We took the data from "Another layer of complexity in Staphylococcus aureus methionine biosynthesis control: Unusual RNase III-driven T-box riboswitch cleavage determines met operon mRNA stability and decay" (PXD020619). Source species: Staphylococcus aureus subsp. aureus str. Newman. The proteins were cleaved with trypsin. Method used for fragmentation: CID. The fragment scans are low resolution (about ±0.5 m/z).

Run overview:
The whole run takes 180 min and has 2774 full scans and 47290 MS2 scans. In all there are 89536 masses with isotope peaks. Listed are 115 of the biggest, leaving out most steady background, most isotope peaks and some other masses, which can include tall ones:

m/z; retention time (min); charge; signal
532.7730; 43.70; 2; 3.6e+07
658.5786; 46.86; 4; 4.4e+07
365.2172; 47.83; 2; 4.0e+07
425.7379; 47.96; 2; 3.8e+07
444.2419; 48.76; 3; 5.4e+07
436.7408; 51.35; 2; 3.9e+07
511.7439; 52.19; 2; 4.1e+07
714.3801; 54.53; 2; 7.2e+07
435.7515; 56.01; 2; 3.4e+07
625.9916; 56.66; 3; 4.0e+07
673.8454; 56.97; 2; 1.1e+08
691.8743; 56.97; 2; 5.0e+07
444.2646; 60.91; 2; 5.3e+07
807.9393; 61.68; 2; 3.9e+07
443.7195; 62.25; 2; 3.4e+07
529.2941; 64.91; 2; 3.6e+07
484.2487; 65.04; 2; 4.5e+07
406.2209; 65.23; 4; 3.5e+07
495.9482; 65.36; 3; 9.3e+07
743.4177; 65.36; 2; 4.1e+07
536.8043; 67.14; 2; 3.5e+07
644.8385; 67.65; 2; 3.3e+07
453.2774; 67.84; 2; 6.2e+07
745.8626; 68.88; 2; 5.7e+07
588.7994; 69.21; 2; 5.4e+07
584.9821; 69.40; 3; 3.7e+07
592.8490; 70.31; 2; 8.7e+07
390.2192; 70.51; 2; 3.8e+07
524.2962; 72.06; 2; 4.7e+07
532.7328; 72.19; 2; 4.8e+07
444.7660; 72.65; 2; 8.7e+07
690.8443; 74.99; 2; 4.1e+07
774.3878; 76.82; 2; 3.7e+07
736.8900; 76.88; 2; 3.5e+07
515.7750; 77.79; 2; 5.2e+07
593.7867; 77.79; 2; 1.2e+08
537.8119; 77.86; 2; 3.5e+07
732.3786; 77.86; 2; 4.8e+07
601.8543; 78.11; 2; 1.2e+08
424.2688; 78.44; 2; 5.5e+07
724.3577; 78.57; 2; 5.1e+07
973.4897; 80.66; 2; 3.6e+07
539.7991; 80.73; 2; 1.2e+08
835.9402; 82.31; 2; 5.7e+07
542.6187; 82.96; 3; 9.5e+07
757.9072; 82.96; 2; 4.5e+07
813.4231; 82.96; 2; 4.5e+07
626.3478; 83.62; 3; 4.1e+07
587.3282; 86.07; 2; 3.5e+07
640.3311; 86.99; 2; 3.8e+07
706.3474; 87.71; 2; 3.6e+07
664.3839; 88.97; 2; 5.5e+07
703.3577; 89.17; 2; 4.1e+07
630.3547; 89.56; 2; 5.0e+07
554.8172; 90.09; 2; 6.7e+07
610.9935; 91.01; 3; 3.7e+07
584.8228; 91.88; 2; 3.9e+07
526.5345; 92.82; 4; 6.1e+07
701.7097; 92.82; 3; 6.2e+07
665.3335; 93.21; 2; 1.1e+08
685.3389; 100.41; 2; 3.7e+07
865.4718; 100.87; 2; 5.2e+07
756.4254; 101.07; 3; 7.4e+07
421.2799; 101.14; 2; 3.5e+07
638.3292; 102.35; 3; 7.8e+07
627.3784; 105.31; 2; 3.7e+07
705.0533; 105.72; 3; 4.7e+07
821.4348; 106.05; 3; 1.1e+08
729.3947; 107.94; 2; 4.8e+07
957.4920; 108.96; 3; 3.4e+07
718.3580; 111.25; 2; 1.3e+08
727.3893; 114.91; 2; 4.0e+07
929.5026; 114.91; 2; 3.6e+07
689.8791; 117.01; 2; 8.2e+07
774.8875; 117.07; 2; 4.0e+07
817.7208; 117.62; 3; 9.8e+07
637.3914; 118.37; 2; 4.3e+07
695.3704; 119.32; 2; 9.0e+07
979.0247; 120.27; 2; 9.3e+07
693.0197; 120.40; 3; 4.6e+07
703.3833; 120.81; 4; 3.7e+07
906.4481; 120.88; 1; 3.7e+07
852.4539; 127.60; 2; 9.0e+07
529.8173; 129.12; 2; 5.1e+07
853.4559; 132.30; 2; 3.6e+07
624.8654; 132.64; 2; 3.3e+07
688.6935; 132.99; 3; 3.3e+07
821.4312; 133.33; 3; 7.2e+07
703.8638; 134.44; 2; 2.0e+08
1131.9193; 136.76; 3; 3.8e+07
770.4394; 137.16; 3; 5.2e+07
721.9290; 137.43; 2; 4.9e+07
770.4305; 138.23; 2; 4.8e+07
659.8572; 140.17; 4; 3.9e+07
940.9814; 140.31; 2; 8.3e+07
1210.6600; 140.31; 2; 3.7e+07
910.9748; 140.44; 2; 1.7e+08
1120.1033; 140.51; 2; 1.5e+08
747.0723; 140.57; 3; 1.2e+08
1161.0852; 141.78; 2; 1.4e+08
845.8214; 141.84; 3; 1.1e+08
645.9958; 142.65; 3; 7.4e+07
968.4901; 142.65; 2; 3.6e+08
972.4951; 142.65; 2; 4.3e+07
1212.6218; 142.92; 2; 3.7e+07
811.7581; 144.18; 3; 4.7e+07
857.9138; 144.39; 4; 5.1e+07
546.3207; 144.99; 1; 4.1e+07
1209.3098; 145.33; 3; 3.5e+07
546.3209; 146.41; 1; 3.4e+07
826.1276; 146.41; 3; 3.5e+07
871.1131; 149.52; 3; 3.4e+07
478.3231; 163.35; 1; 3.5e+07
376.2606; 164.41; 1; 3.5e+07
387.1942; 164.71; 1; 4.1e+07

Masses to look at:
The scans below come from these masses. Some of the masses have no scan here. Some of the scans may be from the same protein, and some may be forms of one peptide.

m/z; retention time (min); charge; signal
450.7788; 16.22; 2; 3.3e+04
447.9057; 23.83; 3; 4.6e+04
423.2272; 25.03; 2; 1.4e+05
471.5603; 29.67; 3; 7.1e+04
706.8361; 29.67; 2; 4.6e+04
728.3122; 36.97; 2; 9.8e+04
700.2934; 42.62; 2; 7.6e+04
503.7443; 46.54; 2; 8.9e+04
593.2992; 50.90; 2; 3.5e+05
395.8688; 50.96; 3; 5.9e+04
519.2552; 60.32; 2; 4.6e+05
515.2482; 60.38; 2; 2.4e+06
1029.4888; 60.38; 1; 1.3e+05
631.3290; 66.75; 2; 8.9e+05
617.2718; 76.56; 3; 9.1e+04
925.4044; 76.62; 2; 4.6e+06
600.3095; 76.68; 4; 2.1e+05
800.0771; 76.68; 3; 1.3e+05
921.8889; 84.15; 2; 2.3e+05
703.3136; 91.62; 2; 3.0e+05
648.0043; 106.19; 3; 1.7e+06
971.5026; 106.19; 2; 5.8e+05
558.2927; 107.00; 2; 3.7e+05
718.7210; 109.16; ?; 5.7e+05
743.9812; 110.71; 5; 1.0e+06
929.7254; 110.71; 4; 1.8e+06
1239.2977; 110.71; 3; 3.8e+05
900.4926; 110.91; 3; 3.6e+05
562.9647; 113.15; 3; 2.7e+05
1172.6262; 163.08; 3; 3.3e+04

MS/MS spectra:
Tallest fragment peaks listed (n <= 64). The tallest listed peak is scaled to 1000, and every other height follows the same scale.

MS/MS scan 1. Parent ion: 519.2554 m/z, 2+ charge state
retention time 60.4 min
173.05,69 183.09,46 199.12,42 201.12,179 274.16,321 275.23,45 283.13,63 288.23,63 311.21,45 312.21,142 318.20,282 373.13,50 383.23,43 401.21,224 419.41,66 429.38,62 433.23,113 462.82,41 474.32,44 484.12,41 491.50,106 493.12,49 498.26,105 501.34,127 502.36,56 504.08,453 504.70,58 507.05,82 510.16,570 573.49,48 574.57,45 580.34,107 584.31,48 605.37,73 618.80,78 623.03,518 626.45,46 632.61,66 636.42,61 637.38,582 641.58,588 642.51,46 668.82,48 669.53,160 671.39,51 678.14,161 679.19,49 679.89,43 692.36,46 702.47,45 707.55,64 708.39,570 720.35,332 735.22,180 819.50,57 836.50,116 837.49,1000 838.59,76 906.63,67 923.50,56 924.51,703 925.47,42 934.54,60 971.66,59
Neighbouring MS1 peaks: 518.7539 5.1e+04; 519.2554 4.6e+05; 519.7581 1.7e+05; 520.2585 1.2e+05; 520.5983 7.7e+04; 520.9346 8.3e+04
Ions assigned: 318.20 y2 +YK[+8.0142], 433.23 y3 +D, 580.34 y4 +F, 637.38 y5 +G, 708.39 y6 +A, 837.49 y7 +E, 924.51 y8 +S, 462.82 y8^2, 201.12 b2 +IS, 401.21 b4 +EA, 605.37 b6 +GF, 720.35 b7 +D, 819.50 y7-H2O, 183.09 b2-H2O, 312.21 b3-H2O, 383.23 b4-H2O, 692.36 a7, 510.16 precursor-H2O^2, 838.59 y7+i, 925.47 y8+i
Top candidate: ISEAGFDYK[+8.0142], 0.99

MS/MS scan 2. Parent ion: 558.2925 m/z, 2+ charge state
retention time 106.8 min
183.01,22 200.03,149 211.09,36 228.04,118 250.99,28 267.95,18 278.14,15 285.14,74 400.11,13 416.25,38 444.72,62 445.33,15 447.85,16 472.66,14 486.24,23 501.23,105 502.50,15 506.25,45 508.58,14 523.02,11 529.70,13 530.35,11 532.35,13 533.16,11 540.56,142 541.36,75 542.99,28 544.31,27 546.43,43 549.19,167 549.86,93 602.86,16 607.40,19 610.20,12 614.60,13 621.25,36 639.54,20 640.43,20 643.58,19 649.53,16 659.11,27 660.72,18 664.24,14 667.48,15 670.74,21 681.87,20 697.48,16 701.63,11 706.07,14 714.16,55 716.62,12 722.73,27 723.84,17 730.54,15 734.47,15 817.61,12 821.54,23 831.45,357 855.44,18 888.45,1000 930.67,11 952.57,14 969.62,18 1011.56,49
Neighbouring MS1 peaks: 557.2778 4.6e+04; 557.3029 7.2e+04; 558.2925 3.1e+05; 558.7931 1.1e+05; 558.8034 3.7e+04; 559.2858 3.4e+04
Ions assigned: 506.25 y4, 621.25 y5 +D, 831.45 y7 +PL, 416.25 y7^2, 888.45 y8 +G, 444.72 y8^2, 501.23 y9^2 +L, 228.04 b2 +NL, 285.14 b3 +G, 211.09 b2-NH3, 200.03 a2, 549.19 precursor-H2O^2
Top candidate: NLGPLDDIMK, 0.99

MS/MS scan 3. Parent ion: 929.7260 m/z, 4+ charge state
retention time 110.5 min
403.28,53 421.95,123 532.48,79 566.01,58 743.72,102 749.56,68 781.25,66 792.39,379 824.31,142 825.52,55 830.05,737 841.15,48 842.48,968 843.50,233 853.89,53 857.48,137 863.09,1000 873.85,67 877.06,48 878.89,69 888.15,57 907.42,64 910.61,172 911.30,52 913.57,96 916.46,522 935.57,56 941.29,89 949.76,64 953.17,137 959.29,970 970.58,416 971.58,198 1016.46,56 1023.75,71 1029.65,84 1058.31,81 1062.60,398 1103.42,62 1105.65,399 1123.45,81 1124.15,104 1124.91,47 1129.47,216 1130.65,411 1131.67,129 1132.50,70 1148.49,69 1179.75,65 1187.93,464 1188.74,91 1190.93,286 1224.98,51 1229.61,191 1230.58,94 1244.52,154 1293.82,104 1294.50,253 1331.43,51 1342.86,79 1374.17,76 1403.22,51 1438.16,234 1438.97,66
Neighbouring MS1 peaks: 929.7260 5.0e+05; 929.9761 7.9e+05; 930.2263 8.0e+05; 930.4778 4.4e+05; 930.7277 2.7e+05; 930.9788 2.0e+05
Ions assigned: 403.28 y4, 532.48 y5 +E, 842.48 y8 +PNV, 421.95 y8^2, 913.57 y9 +A, 970.58 y10 +G, 1130.65 y11 +C[+57.0215], 566.01 y11^2, 1229.61 y12 +V, 1342.86 y13 +I, 907.42 b8, 959.29 b18^2, 1016.46 b19^2 +D, 1187.93 b22^2 +TLQ, 1244.52 b23^2 +I, 830.05 b23^3, 1293.82 b24^2 +V, 863.09 b24^3, 916.46 b25^3 +C[+57.0215], 1438.16 b27^2 +GA, 1029.65 b29^3 +PN, 1062.60 b30^3 +V, 1105.65 b31^3 +E, 1058.31 b20-H2O^2, 792.39 b22^3 or y15^2, 1190.93 b34^3 or y23-NH3^2, 843.50 y8+i, 971.58 y10+i, 1131.67 y11+i, 1230.58 y12+i
Top candidate: DKHPDADKLSVLNVNVGNDTLQIVC[+57.0215]GAPNVEAGQK, 0.99

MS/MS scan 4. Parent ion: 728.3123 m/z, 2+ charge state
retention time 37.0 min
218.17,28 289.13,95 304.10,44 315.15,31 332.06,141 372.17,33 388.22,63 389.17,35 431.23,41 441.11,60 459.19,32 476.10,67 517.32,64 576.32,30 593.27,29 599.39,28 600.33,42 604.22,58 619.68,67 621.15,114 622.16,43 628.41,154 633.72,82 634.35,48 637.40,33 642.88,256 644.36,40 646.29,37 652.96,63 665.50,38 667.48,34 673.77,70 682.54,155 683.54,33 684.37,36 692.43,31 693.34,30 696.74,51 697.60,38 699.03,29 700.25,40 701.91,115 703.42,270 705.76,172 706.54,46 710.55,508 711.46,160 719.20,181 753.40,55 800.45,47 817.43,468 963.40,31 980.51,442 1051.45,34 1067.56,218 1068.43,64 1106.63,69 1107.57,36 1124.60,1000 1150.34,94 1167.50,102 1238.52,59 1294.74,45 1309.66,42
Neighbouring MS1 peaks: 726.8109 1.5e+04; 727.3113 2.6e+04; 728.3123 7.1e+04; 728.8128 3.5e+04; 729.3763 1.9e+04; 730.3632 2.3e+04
Ions assigned: 218.17 y2 +AK, 289.13 y3 +A, 388.22 y4 +V, 517.32 y5 +E, 646.29 y6 +E, 703.42 y7 +G, 817.43 y8 +N, 980.51 y9 +Y, 1067.56 y10 +S, 1124.60 y11 +G, 642.88 y12^2 +C[+57.0215], 332.06 b2 +[+57.0215]-NC[+57.0215], 389.17 b3 +G, 476.10 b4 +S, 753.40 b6 +YN, 1068.43 b9 +GEE, 1167.50 b10 +V, 1238.52 b11 +A, 1309.66 b12 +A, 628.41 y6-H2O, 800.45 y8-NH3, 963.40 y9-NH3, 1106.63 y11-H2O, 633.72 y12-H2O^2, 315.15 b2-NH3, 372.17 b3-NH3, 459.19 b4-NH3, 621.15 b5-H2O, 1051.45 b9-NH3, 1150.34 b10-NH3, 304.10 a2, 719.20 precursor-H2O^2
Top candidate: [+57.0215]-NC[+57.0215]GSYNGEEVAAK, 0.60; else something else, 0.40

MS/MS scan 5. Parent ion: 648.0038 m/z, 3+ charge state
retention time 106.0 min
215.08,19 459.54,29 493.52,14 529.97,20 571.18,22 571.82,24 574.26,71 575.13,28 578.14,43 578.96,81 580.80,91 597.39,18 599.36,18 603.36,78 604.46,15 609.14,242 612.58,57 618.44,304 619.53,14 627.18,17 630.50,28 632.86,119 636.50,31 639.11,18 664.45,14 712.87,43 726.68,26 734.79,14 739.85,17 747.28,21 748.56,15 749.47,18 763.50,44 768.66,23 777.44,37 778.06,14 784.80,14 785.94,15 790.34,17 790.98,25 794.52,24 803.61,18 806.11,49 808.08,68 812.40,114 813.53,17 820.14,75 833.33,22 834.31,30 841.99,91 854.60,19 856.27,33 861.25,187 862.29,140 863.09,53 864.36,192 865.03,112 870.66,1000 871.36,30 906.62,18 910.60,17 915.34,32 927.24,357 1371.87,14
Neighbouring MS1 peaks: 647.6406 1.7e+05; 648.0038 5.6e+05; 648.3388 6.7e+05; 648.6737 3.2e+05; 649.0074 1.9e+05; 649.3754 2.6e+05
Ions assigned: 747.28 y6, 808.08 y13^2, 864.36 y14^2 +L, 915.34 y15^2 +T, 777.44 b13^2, 870.66 b14^2 +W, 580.80 b14^3, 927.24 b15^2 +L, 618.44 b15^3, 632.86 y10-H2O^2, 861.25 b14-H2O^2
Top candidate: ITLGFKEDQYKETWLA, 0.99

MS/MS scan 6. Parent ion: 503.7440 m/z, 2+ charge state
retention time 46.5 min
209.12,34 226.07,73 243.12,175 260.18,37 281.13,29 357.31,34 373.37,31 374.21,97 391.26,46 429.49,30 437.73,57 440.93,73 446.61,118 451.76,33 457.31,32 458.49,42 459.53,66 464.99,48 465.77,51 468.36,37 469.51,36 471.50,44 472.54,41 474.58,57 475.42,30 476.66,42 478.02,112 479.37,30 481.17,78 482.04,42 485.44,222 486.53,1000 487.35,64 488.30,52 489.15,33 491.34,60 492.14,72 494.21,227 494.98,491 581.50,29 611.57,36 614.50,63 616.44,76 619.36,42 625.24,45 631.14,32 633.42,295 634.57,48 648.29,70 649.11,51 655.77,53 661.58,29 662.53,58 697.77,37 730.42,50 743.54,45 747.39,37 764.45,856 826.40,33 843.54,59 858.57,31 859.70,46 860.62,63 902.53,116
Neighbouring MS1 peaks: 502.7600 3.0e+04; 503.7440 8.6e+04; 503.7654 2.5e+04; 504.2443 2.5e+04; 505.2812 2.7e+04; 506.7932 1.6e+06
Ions assigned: 260.18 y2 +LK, 391.26 y3 +M, 633.42 y5 +QN, 764.45 y6 +M, 446.61 y7^2 +Q, 243.12 b2 +NQ, 374.21 b3 +M, 226.07 b2-NH3, 730.42 b6-NH3, 494.98 precursor-H2O^2, 634.57 y5+i
Top candidate: NQMQNMLK, 0.99

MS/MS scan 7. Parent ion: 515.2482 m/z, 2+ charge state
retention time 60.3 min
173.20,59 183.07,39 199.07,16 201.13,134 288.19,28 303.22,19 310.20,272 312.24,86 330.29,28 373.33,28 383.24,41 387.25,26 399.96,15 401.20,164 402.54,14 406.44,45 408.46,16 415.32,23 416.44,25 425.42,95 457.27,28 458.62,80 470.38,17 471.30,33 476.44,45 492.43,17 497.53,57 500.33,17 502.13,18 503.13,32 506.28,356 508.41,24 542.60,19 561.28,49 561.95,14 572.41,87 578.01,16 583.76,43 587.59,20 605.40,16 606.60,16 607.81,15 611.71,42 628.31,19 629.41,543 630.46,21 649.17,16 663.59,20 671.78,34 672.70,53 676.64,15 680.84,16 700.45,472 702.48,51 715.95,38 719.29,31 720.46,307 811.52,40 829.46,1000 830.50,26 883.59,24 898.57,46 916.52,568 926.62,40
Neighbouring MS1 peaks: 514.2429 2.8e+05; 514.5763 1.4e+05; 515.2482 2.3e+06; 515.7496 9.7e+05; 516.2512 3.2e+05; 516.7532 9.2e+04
Relative to scan 1, this peptide measures about 8.01 Da lighter. Recurring here: that scan's b2, b4, b6 and b7. Moved by the same mass: scan 1's y2 to 310.20, y3 to 425.42, y4 to 572.41, y5 to 629.41, y6 to 700.45.
Ions assigned: 310.20 y2 +YK, 425.42 y3 +D, 572.41 y4 +F, 629.41 y5 +G, 700.45 y6 +A, 829.46 y7 +E, 415.32 y7^2, 916.52 y8 +S, 201.13 b2 +IS, 330.29 b3 +E, 401.20 b4 +A, 605.40 b6 +GF, 720.46 b7 +D, 883.59 b8 +Y, 811.52 y7-H2O, 898.57 y8-H2O, 312.24 b3-H2O, 383.24 b4-H2O, 702.48 b7-H2O, 173.20 a2, 373.33 a4, 506.28 precursor-H2O^2, 630.46 y5+i, 830.50 y7+i
Top candidate: ISEAGFDYK, 0.99

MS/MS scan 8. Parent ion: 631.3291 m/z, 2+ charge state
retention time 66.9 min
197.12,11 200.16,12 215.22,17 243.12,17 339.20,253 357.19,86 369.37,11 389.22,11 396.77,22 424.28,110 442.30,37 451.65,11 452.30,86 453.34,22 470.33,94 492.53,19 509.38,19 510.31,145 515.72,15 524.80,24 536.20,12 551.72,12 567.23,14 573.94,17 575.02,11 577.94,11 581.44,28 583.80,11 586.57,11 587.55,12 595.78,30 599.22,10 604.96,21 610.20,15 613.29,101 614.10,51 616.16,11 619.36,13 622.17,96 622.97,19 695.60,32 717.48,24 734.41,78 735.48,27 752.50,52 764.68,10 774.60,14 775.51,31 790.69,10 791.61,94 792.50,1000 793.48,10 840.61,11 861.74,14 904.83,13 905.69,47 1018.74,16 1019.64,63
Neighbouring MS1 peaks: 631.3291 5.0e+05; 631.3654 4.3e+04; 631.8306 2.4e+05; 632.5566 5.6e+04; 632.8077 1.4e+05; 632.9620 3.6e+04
Ions assigned: 510.31 y4, 581.44 y5 +A, 792.50 y7 +PN, 396.77 y7^2, 905.69 y8 +L, 1019.64 y9 +N, 357.19 b3 +ELN, 470.33 b4 +L, 752.50 b7 +PNA, 775.51 y7-NH3, 339.20 b3-H2O, 452.30 b4-H2O, 734.41 b7-H2O, 442.30 a4, 622.17 precursor-H2O^2, 793.48 y7+i
Top candidate: ELNLPNAPEEK[+8.0142], 0.99

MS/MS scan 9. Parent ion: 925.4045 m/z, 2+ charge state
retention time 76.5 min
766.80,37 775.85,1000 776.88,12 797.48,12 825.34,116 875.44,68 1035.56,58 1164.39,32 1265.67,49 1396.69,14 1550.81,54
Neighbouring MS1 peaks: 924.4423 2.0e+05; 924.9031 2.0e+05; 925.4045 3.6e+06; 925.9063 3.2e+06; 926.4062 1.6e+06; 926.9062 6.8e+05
Ions assigned: 875.44 y7, 1035.56 y8 +C[+57.0215], 1164.39 y9 +E, 1265.67 y10 +T, 1396.69 y11 +M, 1550.81 y13 +PG, 775.85 y13^2, 825.34 y14^2 +V, 797.48 b8-H2O
Top candidate: ISVPGMTEC[+57.0215]PNC[+57.0215]GEYK[+8.0142], 0.90

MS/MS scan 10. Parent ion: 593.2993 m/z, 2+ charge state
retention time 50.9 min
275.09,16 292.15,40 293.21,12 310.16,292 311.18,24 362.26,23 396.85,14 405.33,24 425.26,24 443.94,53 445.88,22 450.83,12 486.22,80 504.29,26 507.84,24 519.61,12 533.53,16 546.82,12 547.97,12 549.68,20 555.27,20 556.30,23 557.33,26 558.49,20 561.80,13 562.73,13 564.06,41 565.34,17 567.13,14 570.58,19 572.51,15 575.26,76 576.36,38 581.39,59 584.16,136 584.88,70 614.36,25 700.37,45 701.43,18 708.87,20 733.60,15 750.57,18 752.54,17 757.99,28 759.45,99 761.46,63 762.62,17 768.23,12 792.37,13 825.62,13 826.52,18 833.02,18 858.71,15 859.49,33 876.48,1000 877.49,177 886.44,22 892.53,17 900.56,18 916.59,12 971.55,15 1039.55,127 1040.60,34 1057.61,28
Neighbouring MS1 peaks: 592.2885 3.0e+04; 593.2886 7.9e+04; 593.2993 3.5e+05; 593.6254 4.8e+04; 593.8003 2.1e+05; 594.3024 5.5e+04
Against scan 7, the neutral mass is about 156.10 Da heavier. The peaks in common include that scan's y2, y3 and y6. Moved by the same mass: scan 7's b3 to 486.22 (b4 here), b4 to 557.33 (b5 here), b6 to 761.46 (b7 here), b7 to 876.48 (b8 here), b8 to 1039.55 (b9 here).
Ions assigned: 310.16 y2 +YK, 425.26 y3 +D, 700.37 y6 +AGF, 486.22 b4, 557.33 b5 +A, 614.36 b6 +G, 761.46 b7 +F, 876.48 b8 +D, 1039.55 b9 +Y, 292.15 y2-H2O, 555.27 y4-NH3, 859.49 b8-NH3, 584.16 precursor-H2O^2, 701.43 y6+i, 762.62 b7+i, 877.49 b8+i, 1040.60 b9+i
Top candidate: RISEAGFDYK, 0.99

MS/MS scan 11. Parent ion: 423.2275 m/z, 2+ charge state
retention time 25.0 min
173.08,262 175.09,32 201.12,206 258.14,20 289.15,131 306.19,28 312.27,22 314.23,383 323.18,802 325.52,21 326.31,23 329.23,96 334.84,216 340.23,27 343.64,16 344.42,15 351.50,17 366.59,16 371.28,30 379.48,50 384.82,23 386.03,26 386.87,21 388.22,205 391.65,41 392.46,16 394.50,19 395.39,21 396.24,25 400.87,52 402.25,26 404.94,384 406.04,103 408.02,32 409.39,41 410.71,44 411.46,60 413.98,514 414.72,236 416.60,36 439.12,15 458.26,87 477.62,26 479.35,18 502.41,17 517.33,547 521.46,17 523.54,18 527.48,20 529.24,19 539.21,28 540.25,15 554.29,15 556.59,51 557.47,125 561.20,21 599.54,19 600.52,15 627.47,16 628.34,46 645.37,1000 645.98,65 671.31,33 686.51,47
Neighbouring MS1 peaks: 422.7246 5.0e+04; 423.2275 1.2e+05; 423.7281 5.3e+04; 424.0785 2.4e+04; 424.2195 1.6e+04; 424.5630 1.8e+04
Ions assigned: 175.09 y1 +R, 289.15 y2 +N, 388.22 y3 +V, 517.33 y4 +E, 645.37 y5 +Q, 323.18 y5^2, 201.12 b2 +SL, 329.23 b3 +Q, 458.26 b4 +E, 557.47 b5 +V, 671.31 b6 +N, 628.34 y5-NH3, 314.23 y5-H2O^2, 312.27 b3-NH3, 173.08 a2, 413.98 precursor-H2O^2
Top candidate: SLQEVNR, 0.50; else SIQEVNR, 0.50

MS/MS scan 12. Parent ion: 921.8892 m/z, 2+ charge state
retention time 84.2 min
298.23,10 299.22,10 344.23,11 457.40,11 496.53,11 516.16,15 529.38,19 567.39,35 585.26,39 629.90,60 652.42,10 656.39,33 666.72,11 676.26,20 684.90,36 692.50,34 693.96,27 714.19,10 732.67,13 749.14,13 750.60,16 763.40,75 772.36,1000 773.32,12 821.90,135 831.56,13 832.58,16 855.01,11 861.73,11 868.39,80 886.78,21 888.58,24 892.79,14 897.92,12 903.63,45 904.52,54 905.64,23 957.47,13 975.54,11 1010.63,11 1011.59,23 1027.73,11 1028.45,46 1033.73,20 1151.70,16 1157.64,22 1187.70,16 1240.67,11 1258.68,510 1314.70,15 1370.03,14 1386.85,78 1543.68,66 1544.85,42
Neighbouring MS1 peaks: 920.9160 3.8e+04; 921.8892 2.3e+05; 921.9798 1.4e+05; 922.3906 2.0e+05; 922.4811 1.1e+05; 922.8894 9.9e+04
Relative to scan 9, this peptide measures about 7.03 Da lighter. Shifted by that mass: scan 9's y7 to 868.39, y8 to 1028.45, y9 to 1157.64, y10 to 1258.68, y13 to 1543.68.
Ions assigned: 656.39 y5, 868.39 y7 +PN[+0.9840], 1028.45 y8 +C[+57.0215], 1157.64 y9 +E, 1258.68 y10 +T, 629.90 y10^2, 1543.68 y13 +PGM, 772.36 y13^2, 821.90 y14^2 +V, 585.26 b6, 975.54 b9 +TEC[+57.0215], 1011.59 y8-NH3, 763.40 y13-H2O^2, 567.39 b6-H2O, 1544.85 y13+i
Top candidate: ISVPGMTEC[+57.0215]PN[+0.9840]C[+57.0215]GEYK, 0.98

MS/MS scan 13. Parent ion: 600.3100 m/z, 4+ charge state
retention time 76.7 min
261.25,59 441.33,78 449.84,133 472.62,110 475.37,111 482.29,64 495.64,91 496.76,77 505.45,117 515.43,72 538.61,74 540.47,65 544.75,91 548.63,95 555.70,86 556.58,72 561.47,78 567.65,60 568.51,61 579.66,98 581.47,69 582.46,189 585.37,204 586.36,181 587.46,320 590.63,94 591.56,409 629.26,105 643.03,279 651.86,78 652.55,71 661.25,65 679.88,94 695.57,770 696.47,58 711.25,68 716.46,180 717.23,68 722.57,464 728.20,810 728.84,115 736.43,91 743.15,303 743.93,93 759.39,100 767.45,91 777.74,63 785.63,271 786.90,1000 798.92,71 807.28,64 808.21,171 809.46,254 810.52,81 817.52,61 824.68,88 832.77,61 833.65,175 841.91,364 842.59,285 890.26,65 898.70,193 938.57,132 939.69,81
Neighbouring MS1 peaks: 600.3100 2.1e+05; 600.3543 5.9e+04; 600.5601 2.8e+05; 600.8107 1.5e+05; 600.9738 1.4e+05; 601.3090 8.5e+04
Ions assigned: 475.37 y4, 716.46 y6 +IQ, 651.86 y11^2, 695.57 y12^2 +S, 759.39 y13^2 +Q, 544.75 y14^3 +N, 728.20 y18^3, 767.45 b6, 441.33 b7^2 +N, 505.45 b8^2 +Q, 785.63 b13^2, 841.91 b14^2 +L, 898.70 b15^2 +I, 585.37 y5-H2O
Top candidate: SEWHINNQSTKPFLIQQAEK, 0.99

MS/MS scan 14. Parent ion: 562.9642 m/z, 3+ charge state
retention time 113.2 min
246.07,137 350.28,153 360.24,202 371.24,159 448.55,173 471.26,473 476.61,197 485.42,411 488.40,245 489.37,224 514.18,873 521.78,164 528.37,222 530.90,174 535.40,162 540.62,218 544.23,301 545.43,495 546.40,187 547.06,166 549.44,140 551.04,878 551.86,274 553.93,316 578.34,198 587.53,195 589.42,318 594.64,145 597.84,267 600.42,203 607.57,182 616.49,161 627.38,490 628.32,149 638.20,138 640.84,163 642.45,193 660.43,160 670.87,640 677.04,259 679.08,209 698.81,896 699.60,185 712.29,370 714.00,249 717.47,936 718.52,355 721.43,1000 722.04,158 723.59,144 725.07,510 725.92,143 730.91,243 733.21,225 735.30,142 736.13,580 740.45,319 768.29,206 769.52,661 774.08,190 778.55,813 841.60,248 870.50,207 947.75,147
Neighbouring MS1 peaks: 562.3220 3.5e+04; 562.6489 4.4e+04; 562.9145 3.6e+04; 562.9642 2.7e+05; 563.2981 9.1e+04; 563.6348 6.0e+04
Ions assigned: 514.18 y4, 627.38 y5 +L, 740.45 y6 +L, 841.60 y7 +T, 670.87 y11^2, 721.43 y12^2 +T, 778.55 y13^2 +N, 246.07 b2 +MN, 717.47 b6, 530.90 b9^2 +ETL, 587.53 b10^2 +L, 628.32 y5+i, 718.52 b6+i
Top candidate: MNTEKLETLLGFYK, 0.99

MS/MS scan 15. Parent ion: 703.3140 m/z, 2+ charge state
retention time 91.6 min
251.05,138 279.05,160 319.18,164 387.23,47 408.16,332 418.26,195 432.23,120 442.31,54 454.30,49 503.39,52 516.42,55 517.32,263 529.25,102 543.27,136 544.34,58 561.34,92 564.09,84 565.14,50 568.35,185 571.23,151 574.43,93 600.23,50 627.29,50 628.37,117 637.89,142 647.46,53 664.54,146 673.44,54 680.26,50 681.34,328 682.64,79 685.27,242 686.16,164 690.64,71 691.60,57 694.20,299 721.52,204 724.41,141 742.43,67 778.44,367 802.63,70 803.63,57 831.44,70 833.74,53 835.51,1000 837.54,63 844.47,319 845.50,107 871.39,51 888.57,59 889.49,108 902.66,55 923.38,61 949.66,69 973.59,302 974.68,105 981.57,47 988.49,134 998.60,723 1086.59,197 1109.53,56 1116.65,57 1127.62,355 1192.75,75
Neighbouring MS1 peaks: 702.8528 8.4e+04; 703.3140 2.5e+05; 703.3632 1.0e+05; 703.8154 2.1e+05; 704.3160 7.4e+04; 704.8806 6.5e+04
Ions assigned: 418.26 y3 +QDR, 517.32 y4 +V, 664.54 y5 +F, 721.52 y6 +G, 778.44 y7 +G, 835.51 y8 +G, 998.60 y9 +Y, 1127.62 y10 +E, 637.89 y11^2 +F, 279.05 b2 +MF, 408.16 b3 +E, 571.23 b4 +Y, 628.37 b5 +G, 685.27 b6 +G, 742.43 b7 +G, 889.49 b8 +F, 988.49 b9 +V, 1116.65 b10 +Q, 647.46 y5-NH3, 981.57 y9-NH3, 1109.53 y10-H2O, 724.41 b7-H2O, 871.39 b8-H2O, 251.05 a2, 543.27 a4, 600.23 a5, 694.20 precursor-H2O^2
Top candidate: MFEYGGGFVQDR, 0.99

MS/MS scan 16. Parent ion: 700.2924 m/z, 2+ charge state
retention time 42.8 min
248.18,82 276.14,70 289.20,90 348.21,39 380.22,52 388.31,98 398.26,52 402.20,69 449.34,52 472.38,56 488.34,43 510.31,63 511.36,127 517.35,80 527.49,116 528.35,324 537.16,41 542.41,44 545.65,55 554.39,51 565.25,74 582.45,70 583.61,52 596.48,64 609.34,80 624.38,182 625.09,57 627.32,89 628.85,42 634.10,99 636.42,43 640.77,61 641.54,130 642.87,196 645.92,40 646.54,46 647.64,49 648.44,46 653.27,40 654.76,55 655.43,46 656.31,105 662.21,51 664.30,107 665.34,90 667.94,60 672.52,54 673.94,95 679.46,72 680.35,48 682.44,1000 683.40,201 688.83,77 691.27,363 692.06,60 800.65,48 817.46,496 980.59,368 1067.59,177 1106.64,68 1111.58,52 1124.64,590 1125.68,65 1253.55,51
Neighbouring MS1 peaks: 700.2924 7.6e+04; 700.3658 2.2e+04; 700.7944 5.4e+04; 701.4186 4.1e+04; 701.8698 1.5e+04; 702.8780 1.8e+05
Ions assigned: 289.20 y3 +AAK, 388.31 y4 +V, 517.35 y5 +E, 646.54 y6 +E, 817.46 y8 +NG, 980.59 y9 +Y, 1067.59 y10 +S, 1124.64 y11 +G, 642.87 y12^2 +C[+57.0215], 276.14 b2 +N[+0.9840]C[+57.0215], 1111.58 b10, 1253.55 b12 +AA, 1106.64 y11-H2O, 402.20 b4-H2O, 565.25 b5-H2O, 248.18 a2, 691.27 precursor-H2O^2, 1125.68 y11+i
Top candidate: N[+0.9840]C[+57.0215]GSYNGEEVAAK, 0.99

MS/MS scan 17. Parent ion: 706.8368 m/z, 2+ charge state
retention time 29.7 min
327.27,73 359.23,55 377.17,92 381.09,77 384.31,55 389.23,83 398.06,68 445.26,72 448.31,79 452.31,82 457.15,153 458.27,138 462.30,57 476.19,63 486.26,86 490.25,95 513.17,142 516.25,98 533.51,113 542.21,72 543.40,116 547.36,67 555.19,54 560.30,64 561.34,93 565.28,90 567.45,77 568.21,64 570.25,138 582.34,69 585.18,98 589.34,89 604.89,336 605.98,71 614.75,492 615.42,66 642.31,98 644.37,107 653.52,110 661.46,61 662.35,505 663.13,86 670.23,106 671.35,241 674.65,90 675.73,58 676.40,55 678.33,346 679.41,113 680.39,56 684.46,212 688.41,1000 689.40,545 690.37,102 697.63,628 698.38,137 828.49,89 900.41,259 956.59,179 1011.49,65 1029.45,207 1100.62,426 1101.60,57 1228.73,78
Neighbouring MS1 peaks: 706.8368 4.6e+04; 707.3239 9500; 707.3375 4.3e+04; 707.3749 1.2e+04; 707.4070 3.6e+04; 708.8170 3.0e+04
Ions assigned: 457.15 y4, 585.18 y5 +Q, 684.46 y6 +V, 900.41 y8 +SE, 1029.45 y9 +E, 1100.62 y10 +A, 1228.73 y11 +K, 614.75 y11^2, 671.35 y12^2 +L, 384.31 b4, 513.17 b5 +E, 828.49 b8 +SEV, 956.59 b9 +Q, 604.89 b11^2 +HD, 1011.49 y9-H2O, 582.34 b6-H2O, 662.35 b12^2 or y12-H2O^2, 697.63 precursor-H2O^2, 1101.60 y10+i
Top candidate: ALKAESEVQHDDA, 0.99

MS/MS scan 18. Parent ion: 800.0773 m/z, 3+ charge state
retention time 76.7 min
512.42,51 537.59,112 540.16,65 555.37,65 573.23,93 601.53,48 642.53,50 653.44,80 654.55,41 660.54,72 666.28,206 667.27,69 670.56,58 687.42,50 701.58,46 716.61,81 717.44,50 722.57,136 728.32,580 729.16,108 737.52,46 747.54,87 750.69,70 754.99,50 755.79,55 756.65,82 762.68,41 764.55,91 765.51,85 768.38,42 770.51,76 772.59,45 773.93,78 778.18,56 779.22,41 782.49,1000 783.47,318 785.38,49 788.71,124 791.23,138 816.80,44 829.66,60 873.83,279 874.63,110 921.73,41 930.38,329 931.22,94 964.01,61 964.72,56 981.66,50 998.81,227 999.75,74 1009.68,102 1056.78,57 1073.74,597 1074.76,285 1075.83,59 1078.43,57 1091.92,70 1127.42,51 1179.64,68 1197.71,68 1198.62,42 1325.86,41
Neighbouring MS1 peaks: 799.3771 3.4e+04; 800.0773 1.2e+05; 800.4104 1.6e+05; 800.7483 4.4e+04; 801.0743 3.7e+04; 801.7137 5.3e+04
Ions assigned: 716.61 y6, 829.66 y7 +L, 1073.74 y9 +PF, 537.59 y9^2, 601.53 y10^2 +K, 816.80 y14^2, 873.83 y15^2 +N, 930.38 y16^2 +I, 998.81 y17^2 +H, 666.28 y17^3, 1091.92 y18^2 +W, 728.32 y18^3, 653.44 b5, 1009.68 b8 +NNQ, 1197.71 b10 +ST, 1325.86 b11 +K, 654.55 b5+i, 717.44 y6+i, 1074.76 y9+i, 1198.62 b10+i
Top candidate: SEWHINNQSTKPFLIQQAEK, 0.99

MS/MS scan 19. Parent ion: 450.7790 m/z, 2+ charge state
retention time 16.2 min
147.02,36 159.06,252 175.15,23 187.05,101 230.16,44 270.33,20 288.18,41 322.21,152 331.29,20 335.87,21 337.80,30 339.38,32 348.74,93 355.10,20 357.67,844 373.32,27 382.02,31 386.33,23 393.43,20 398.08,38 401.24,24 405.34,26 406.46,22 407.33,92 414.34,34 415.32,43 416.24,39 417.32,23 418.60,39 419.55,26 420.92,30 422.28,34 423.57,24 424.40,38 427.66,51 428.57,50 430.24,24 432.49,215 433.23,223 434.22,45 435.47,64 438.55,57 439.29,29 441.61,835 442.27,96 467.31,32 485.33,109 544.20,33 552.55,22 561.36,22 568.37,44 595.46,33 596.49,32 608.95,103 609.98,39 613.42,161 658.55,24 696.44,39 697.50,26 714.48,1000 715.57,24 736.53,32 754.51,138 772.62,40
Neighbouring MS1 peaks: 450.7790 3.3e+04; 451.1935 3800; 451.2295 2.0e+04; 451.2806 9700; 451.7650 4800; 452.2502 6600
Ions assigned: 485.33 y4, 613.42 y5 +Q, 714.48 y6 +T, 357.67 y6^2, 407.33 y7^2 +V, 187.05 b2 +SV, 288.18 b3 +T, 416.24 b4 +Q, 754.51 b7 +KPI, 595.46 y5-H2O, 696.44 y6-H2O, 348.74 y6-H2O^2, 736.53 b7-H2O, 159.06 a2, 441.61 precursor-H2O^2, 715.57 y6+i
Top candidate: SVTQKPIK, 0.99

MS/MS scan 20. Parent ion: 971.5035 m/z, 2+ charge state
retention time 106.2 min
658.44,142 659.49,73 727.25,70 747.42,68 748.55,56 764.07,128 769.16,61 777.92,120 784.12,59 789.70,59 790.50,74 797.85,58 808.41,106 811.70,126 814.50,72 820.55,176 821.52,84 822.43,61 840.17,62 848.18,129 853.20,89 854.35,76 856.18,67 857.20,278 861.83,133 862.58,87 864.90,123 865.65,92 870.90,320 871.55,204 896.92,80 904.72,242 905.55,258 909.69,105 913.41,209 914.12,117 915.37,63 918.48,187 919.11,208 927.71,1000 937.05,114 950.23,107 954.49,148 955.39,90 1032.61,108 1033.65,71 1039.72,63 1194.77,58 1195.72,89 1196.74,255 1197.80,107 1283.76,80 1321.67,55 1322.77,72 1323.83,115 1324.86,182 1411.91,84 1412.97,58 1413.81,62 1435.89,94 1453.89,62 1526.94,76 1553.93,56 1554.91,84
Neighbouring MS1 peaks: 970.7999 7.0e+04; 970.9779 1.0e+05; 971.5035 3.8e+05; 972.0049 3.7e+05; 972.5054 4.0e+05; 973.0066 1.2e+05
Ions assigned: 747.42 y6, 789.70 b7, 904.72 b8 +D, 1032.61 b9 +Q, 1195.72 b10 +Y, 1323.83 b11 +K, 1553.93 b13 +ET, 870.90 b14^2 +W, 1435.89 b12-NH3, 1033.65 b9+i
Top candidate: ITLGFKEDQYKETWLA, 0.99

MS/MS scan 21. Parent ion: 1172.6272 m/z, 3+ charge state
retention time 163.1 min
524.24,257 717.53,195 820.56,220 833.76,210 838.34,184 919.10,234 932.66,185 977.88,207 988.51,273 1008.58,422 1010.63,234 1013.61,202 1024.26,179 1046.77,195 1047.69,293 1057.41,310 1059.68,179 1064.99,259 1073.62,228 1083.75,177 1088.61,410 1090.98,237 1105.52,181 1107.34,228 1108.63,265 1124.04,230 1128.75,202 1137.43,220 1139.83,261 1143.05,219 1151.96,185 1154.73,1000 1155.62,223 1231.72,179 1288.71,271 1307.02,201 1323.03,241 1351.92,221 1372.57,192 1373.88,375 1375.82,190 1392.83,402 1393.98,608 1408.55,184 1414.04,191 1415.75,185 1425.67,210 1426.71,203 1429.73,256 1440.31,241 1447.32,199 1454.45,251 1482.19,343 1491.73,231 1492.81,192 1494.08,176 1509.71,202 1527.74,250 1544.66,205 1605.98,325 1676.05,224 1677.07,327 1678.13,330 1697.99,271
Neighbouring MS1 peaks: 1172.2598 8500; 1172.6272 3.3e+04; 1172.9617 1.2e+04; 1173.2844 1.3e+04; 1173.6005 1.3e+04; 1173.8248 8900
Ions assigned: 988.51 y18^2, 1231.72 y23^2, 820.56 b15^2, 1073.62 y10-NH3, 1676.05 b31-H2O^2
Top candidate: DIKIMTTLHGTDITVLGYDHSLQGAIKFGIEK as its M+1 isotope, 0.55; else something else, 0.45

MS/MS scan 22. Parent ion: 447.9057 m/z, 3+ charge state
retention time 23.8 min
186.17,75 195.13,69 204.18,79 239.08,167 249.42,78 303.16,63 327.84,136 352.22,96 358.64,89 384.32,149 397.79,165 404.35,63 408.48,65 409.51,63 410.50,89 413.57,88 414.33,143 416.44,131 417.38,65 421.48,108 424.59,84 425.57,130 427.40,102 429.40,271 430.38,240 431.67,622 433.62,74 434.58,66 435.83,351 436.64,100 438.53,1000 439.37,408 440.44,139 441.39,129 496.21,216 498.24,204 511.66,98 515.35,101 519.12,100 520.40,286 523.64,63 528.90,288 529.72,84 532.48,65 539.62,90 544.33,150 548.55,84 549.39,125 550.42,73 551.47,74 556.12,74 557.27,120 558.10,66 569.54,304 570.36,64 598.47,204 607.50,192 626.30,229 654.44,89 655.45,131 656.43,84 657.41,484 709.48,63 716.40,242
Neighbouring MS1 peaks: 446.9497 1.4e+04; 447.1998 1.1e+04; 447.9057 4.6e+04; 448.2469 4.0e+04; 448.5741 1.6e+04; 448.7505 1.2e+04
Ions assigned: 204.18 y2 +GK, 303.16 y3 +V, 569.54 y5 +EH, 716.40 y6 +F, 384.32 b3 +RVQ, 498.24 b5 +GG, 626.30 b6 +Q, 520.40 b9^2 +FEH, 598.47 b11^2 +VG, 186.17 y2-H2O, 570.36 y5+i
Top candidate: RVQGGQFEHVGK, 0.99

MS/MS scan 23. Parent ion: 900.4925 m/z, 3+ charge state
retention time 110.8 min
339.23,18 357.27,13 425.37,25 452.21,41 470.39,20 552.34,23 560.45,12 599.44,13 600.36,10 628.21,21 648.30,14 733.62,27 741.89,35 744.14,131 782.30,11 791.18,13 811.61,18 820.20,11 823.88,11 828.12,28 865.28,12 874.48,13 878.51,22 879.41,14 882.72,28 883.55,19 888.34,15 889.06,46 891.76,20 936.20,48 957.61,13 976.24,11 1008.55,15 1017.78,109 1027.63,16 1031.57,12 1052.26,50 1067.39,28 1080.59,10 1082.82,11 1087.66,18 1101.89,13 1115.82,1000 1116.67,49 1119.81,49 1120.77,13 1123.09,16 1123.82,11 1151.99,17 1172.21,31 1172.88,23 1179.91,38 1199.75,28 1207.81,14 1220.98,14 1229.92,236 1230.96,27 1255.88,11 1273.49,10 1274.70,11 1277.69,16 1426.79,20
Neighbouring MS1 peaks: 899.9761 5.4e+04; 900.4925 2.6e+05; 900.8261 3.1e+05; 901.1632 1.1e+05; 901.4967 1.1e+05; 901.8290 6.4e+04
Ions assigned: 1119.81 y10, 741.89 y13^2 +QVK[+8.0142], 828.12 y15^2 +GD, 936.20 y17^2 +SE, 1017.78 y18^2 +Y, 1067.39 y19^2 +V, 1115.82 y20^2 +P, 744.14 y20^3, 1229.92 y22^2 +DI, 452.21 b4-H2O, 1426.79 b13-H2O, 1120.77 y10+i
Top candidate: QIDIPVYSEGDQVK[+8.0142]PQQIVTNALK[+8.0142], 0.99

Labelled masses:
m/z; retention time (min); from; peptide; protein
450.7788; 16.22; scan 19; SVTQKPIK; ffh
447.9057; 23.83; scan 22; RVQGGQFEHVGK; Nucleotide excision repair protein, with UvrB/UvrC motif (A0AB74Q2L0)
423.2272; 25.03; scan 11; SLQEVNR (I or L uncertain); ffh
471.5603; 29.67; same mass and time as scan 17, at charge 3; ALKAESEVQHDDA; Nucleotide excision repair protein, with UvrB/UvrC motif (A0AB74Q2L0)
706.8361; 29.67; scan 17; ALKAESEVQHDDA; Nucleotide excision repair protein, with UvrB/UvrC motif (A0AB74Q2L0)
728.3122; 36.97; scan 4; [+57.0215]-NC[+57.0215]GSYNGEEVAAK (uncertain); rpmF, if the peptide is right
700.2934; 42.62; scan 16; N[+0.9840]C[+57.0215]GSYNGEEVAAK; rpmF
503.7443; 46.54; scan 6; NQMQNMLK; ffh
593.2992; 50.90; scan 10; RISEAGFDYK; Uncharacterized protein (A0A0H3KDC8)
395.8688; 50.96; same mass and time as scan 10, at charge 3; RISEAGFDYK; Uncharacterized protein (A0A0H3KDC8)
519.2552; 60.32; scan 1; ISEAGFDYK[+8.0142]; Uncharacterized protein (A0A0H3KDC8)
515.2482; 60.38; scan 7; ISEAGFDYK; Uncharacterized protein (A0A0H3KDC8)
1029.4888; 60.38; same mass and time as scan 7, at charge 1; ISEAGFDYK; Uncharacterized protein (A0A0H3KDC8)
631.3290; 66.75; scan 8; ELNLPNAPEEK[+8.0142]; Uncharacterized protein (A0A0H3KDC8)
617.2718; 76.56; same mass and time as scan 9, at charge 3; ISVPGMTEC[+57.0215]PNC[+57.0215]GEYK[+8.0142]; rpmF
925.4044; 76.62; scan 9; ISVPGMTEC[+57.0215]PNC[+57.0215]GEYK[+8.0142]; rpmF
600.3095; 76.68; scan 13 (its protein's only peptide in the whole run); SEWHINNQSTKPFLIQQAEK; Uncharacterized protein (A0A0H3KBM1) (rests on one peptide)
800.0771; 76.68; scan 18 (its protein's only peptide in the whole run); SEWHINNQSTKPFLIQQAEK; Uncharacterized protein (A0A0H3KBM1) (rests on one peptide)
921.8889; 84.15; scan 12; ISVPGMTEC[+57.0215]PN[+0.9840]C[+57.0215]GEYK; rpmF
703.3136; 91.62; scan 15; MFEYGGGFVQDR; Uncharacterized protein (A0A0H3K765)
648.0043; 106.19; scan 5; ITLGFKEDQYKETWLA; Uncharacterized protein (A0A0H3KF92)
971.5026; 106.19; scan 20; ITLGFKEDQYKETWLA; Uncharacterized protein (A0A0H3KF92)
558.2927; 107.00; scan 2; NLGPLDDIMK; ffh
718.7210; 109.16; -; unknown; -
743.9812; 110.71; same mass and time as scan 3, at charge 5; DKHPDADKLSVLNVNVGNDTLQIVC[+57.0215]GAPNVEAGQK; Uncharacterized protein (A0A0H3KDC8)
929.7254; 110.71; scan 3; DKHPDADKLSVLNVNVGNDTLQIVC[+57.0215]GAPNVEAGQK; Uncharacterized protein (A0A0H3KDC8)
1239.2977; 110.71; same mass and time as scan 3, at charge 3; DKHPDADKLSVLNVNVGNDTLQIVC[+57.0215]GAPNVEAGQK; Uncharacterized protein (A0A0H3KDC8)
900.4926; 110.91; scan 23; QIDIPVYSEGDQVK[+8.0142]PQQIVTNALK[+8.0142]; ffh
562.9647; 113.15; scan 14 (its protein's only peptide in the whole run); MNTEKLETLLGFYK; sarX (rests on one peptide)
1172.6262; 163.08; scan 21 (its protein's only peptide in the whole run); DIKIMTTLHGTDITVLGYDHSLQGAIKFGIEK as its M+1 isotope (uncertain); Glycosyl transferase, group 1 family protein (A0A0H3K8K7), if the peptide is right (rests on one peptide)

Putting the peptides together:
- Scans 1, 3, 7, 8 and 10: 4 peptides of Uncharacterized protein (NWMN_1635, A0A0H3KDC8). These scans cover residues 75-84, 102-136 and 171-181 of its 198 residues.
- Scans 2, 6, 11, 19 and 23: 5 peptides of Signal recognition particle protein (ffh, A0A0H3K7R7). These scans cover residues 155-178, 265-272, 343-352, 409-415 and 442-449 of its 455 residues.
- Scans 9, 12 and 16: 2 peptides of Large ribosomal subunit protein bL32 (rpmF, A6QFY1). These scans cover residues 22-37 and 45-57 of its 57 residues. Scan 4 may belong here too.
- Scans 17 and 22: 2 peptides of Nucleotide excision repair protein, with UvrB/UvrC motif (NCTC8317_00495, A0AB74Q2L0). These scans cover residues 122-133 and 176-188 of its 188 residues.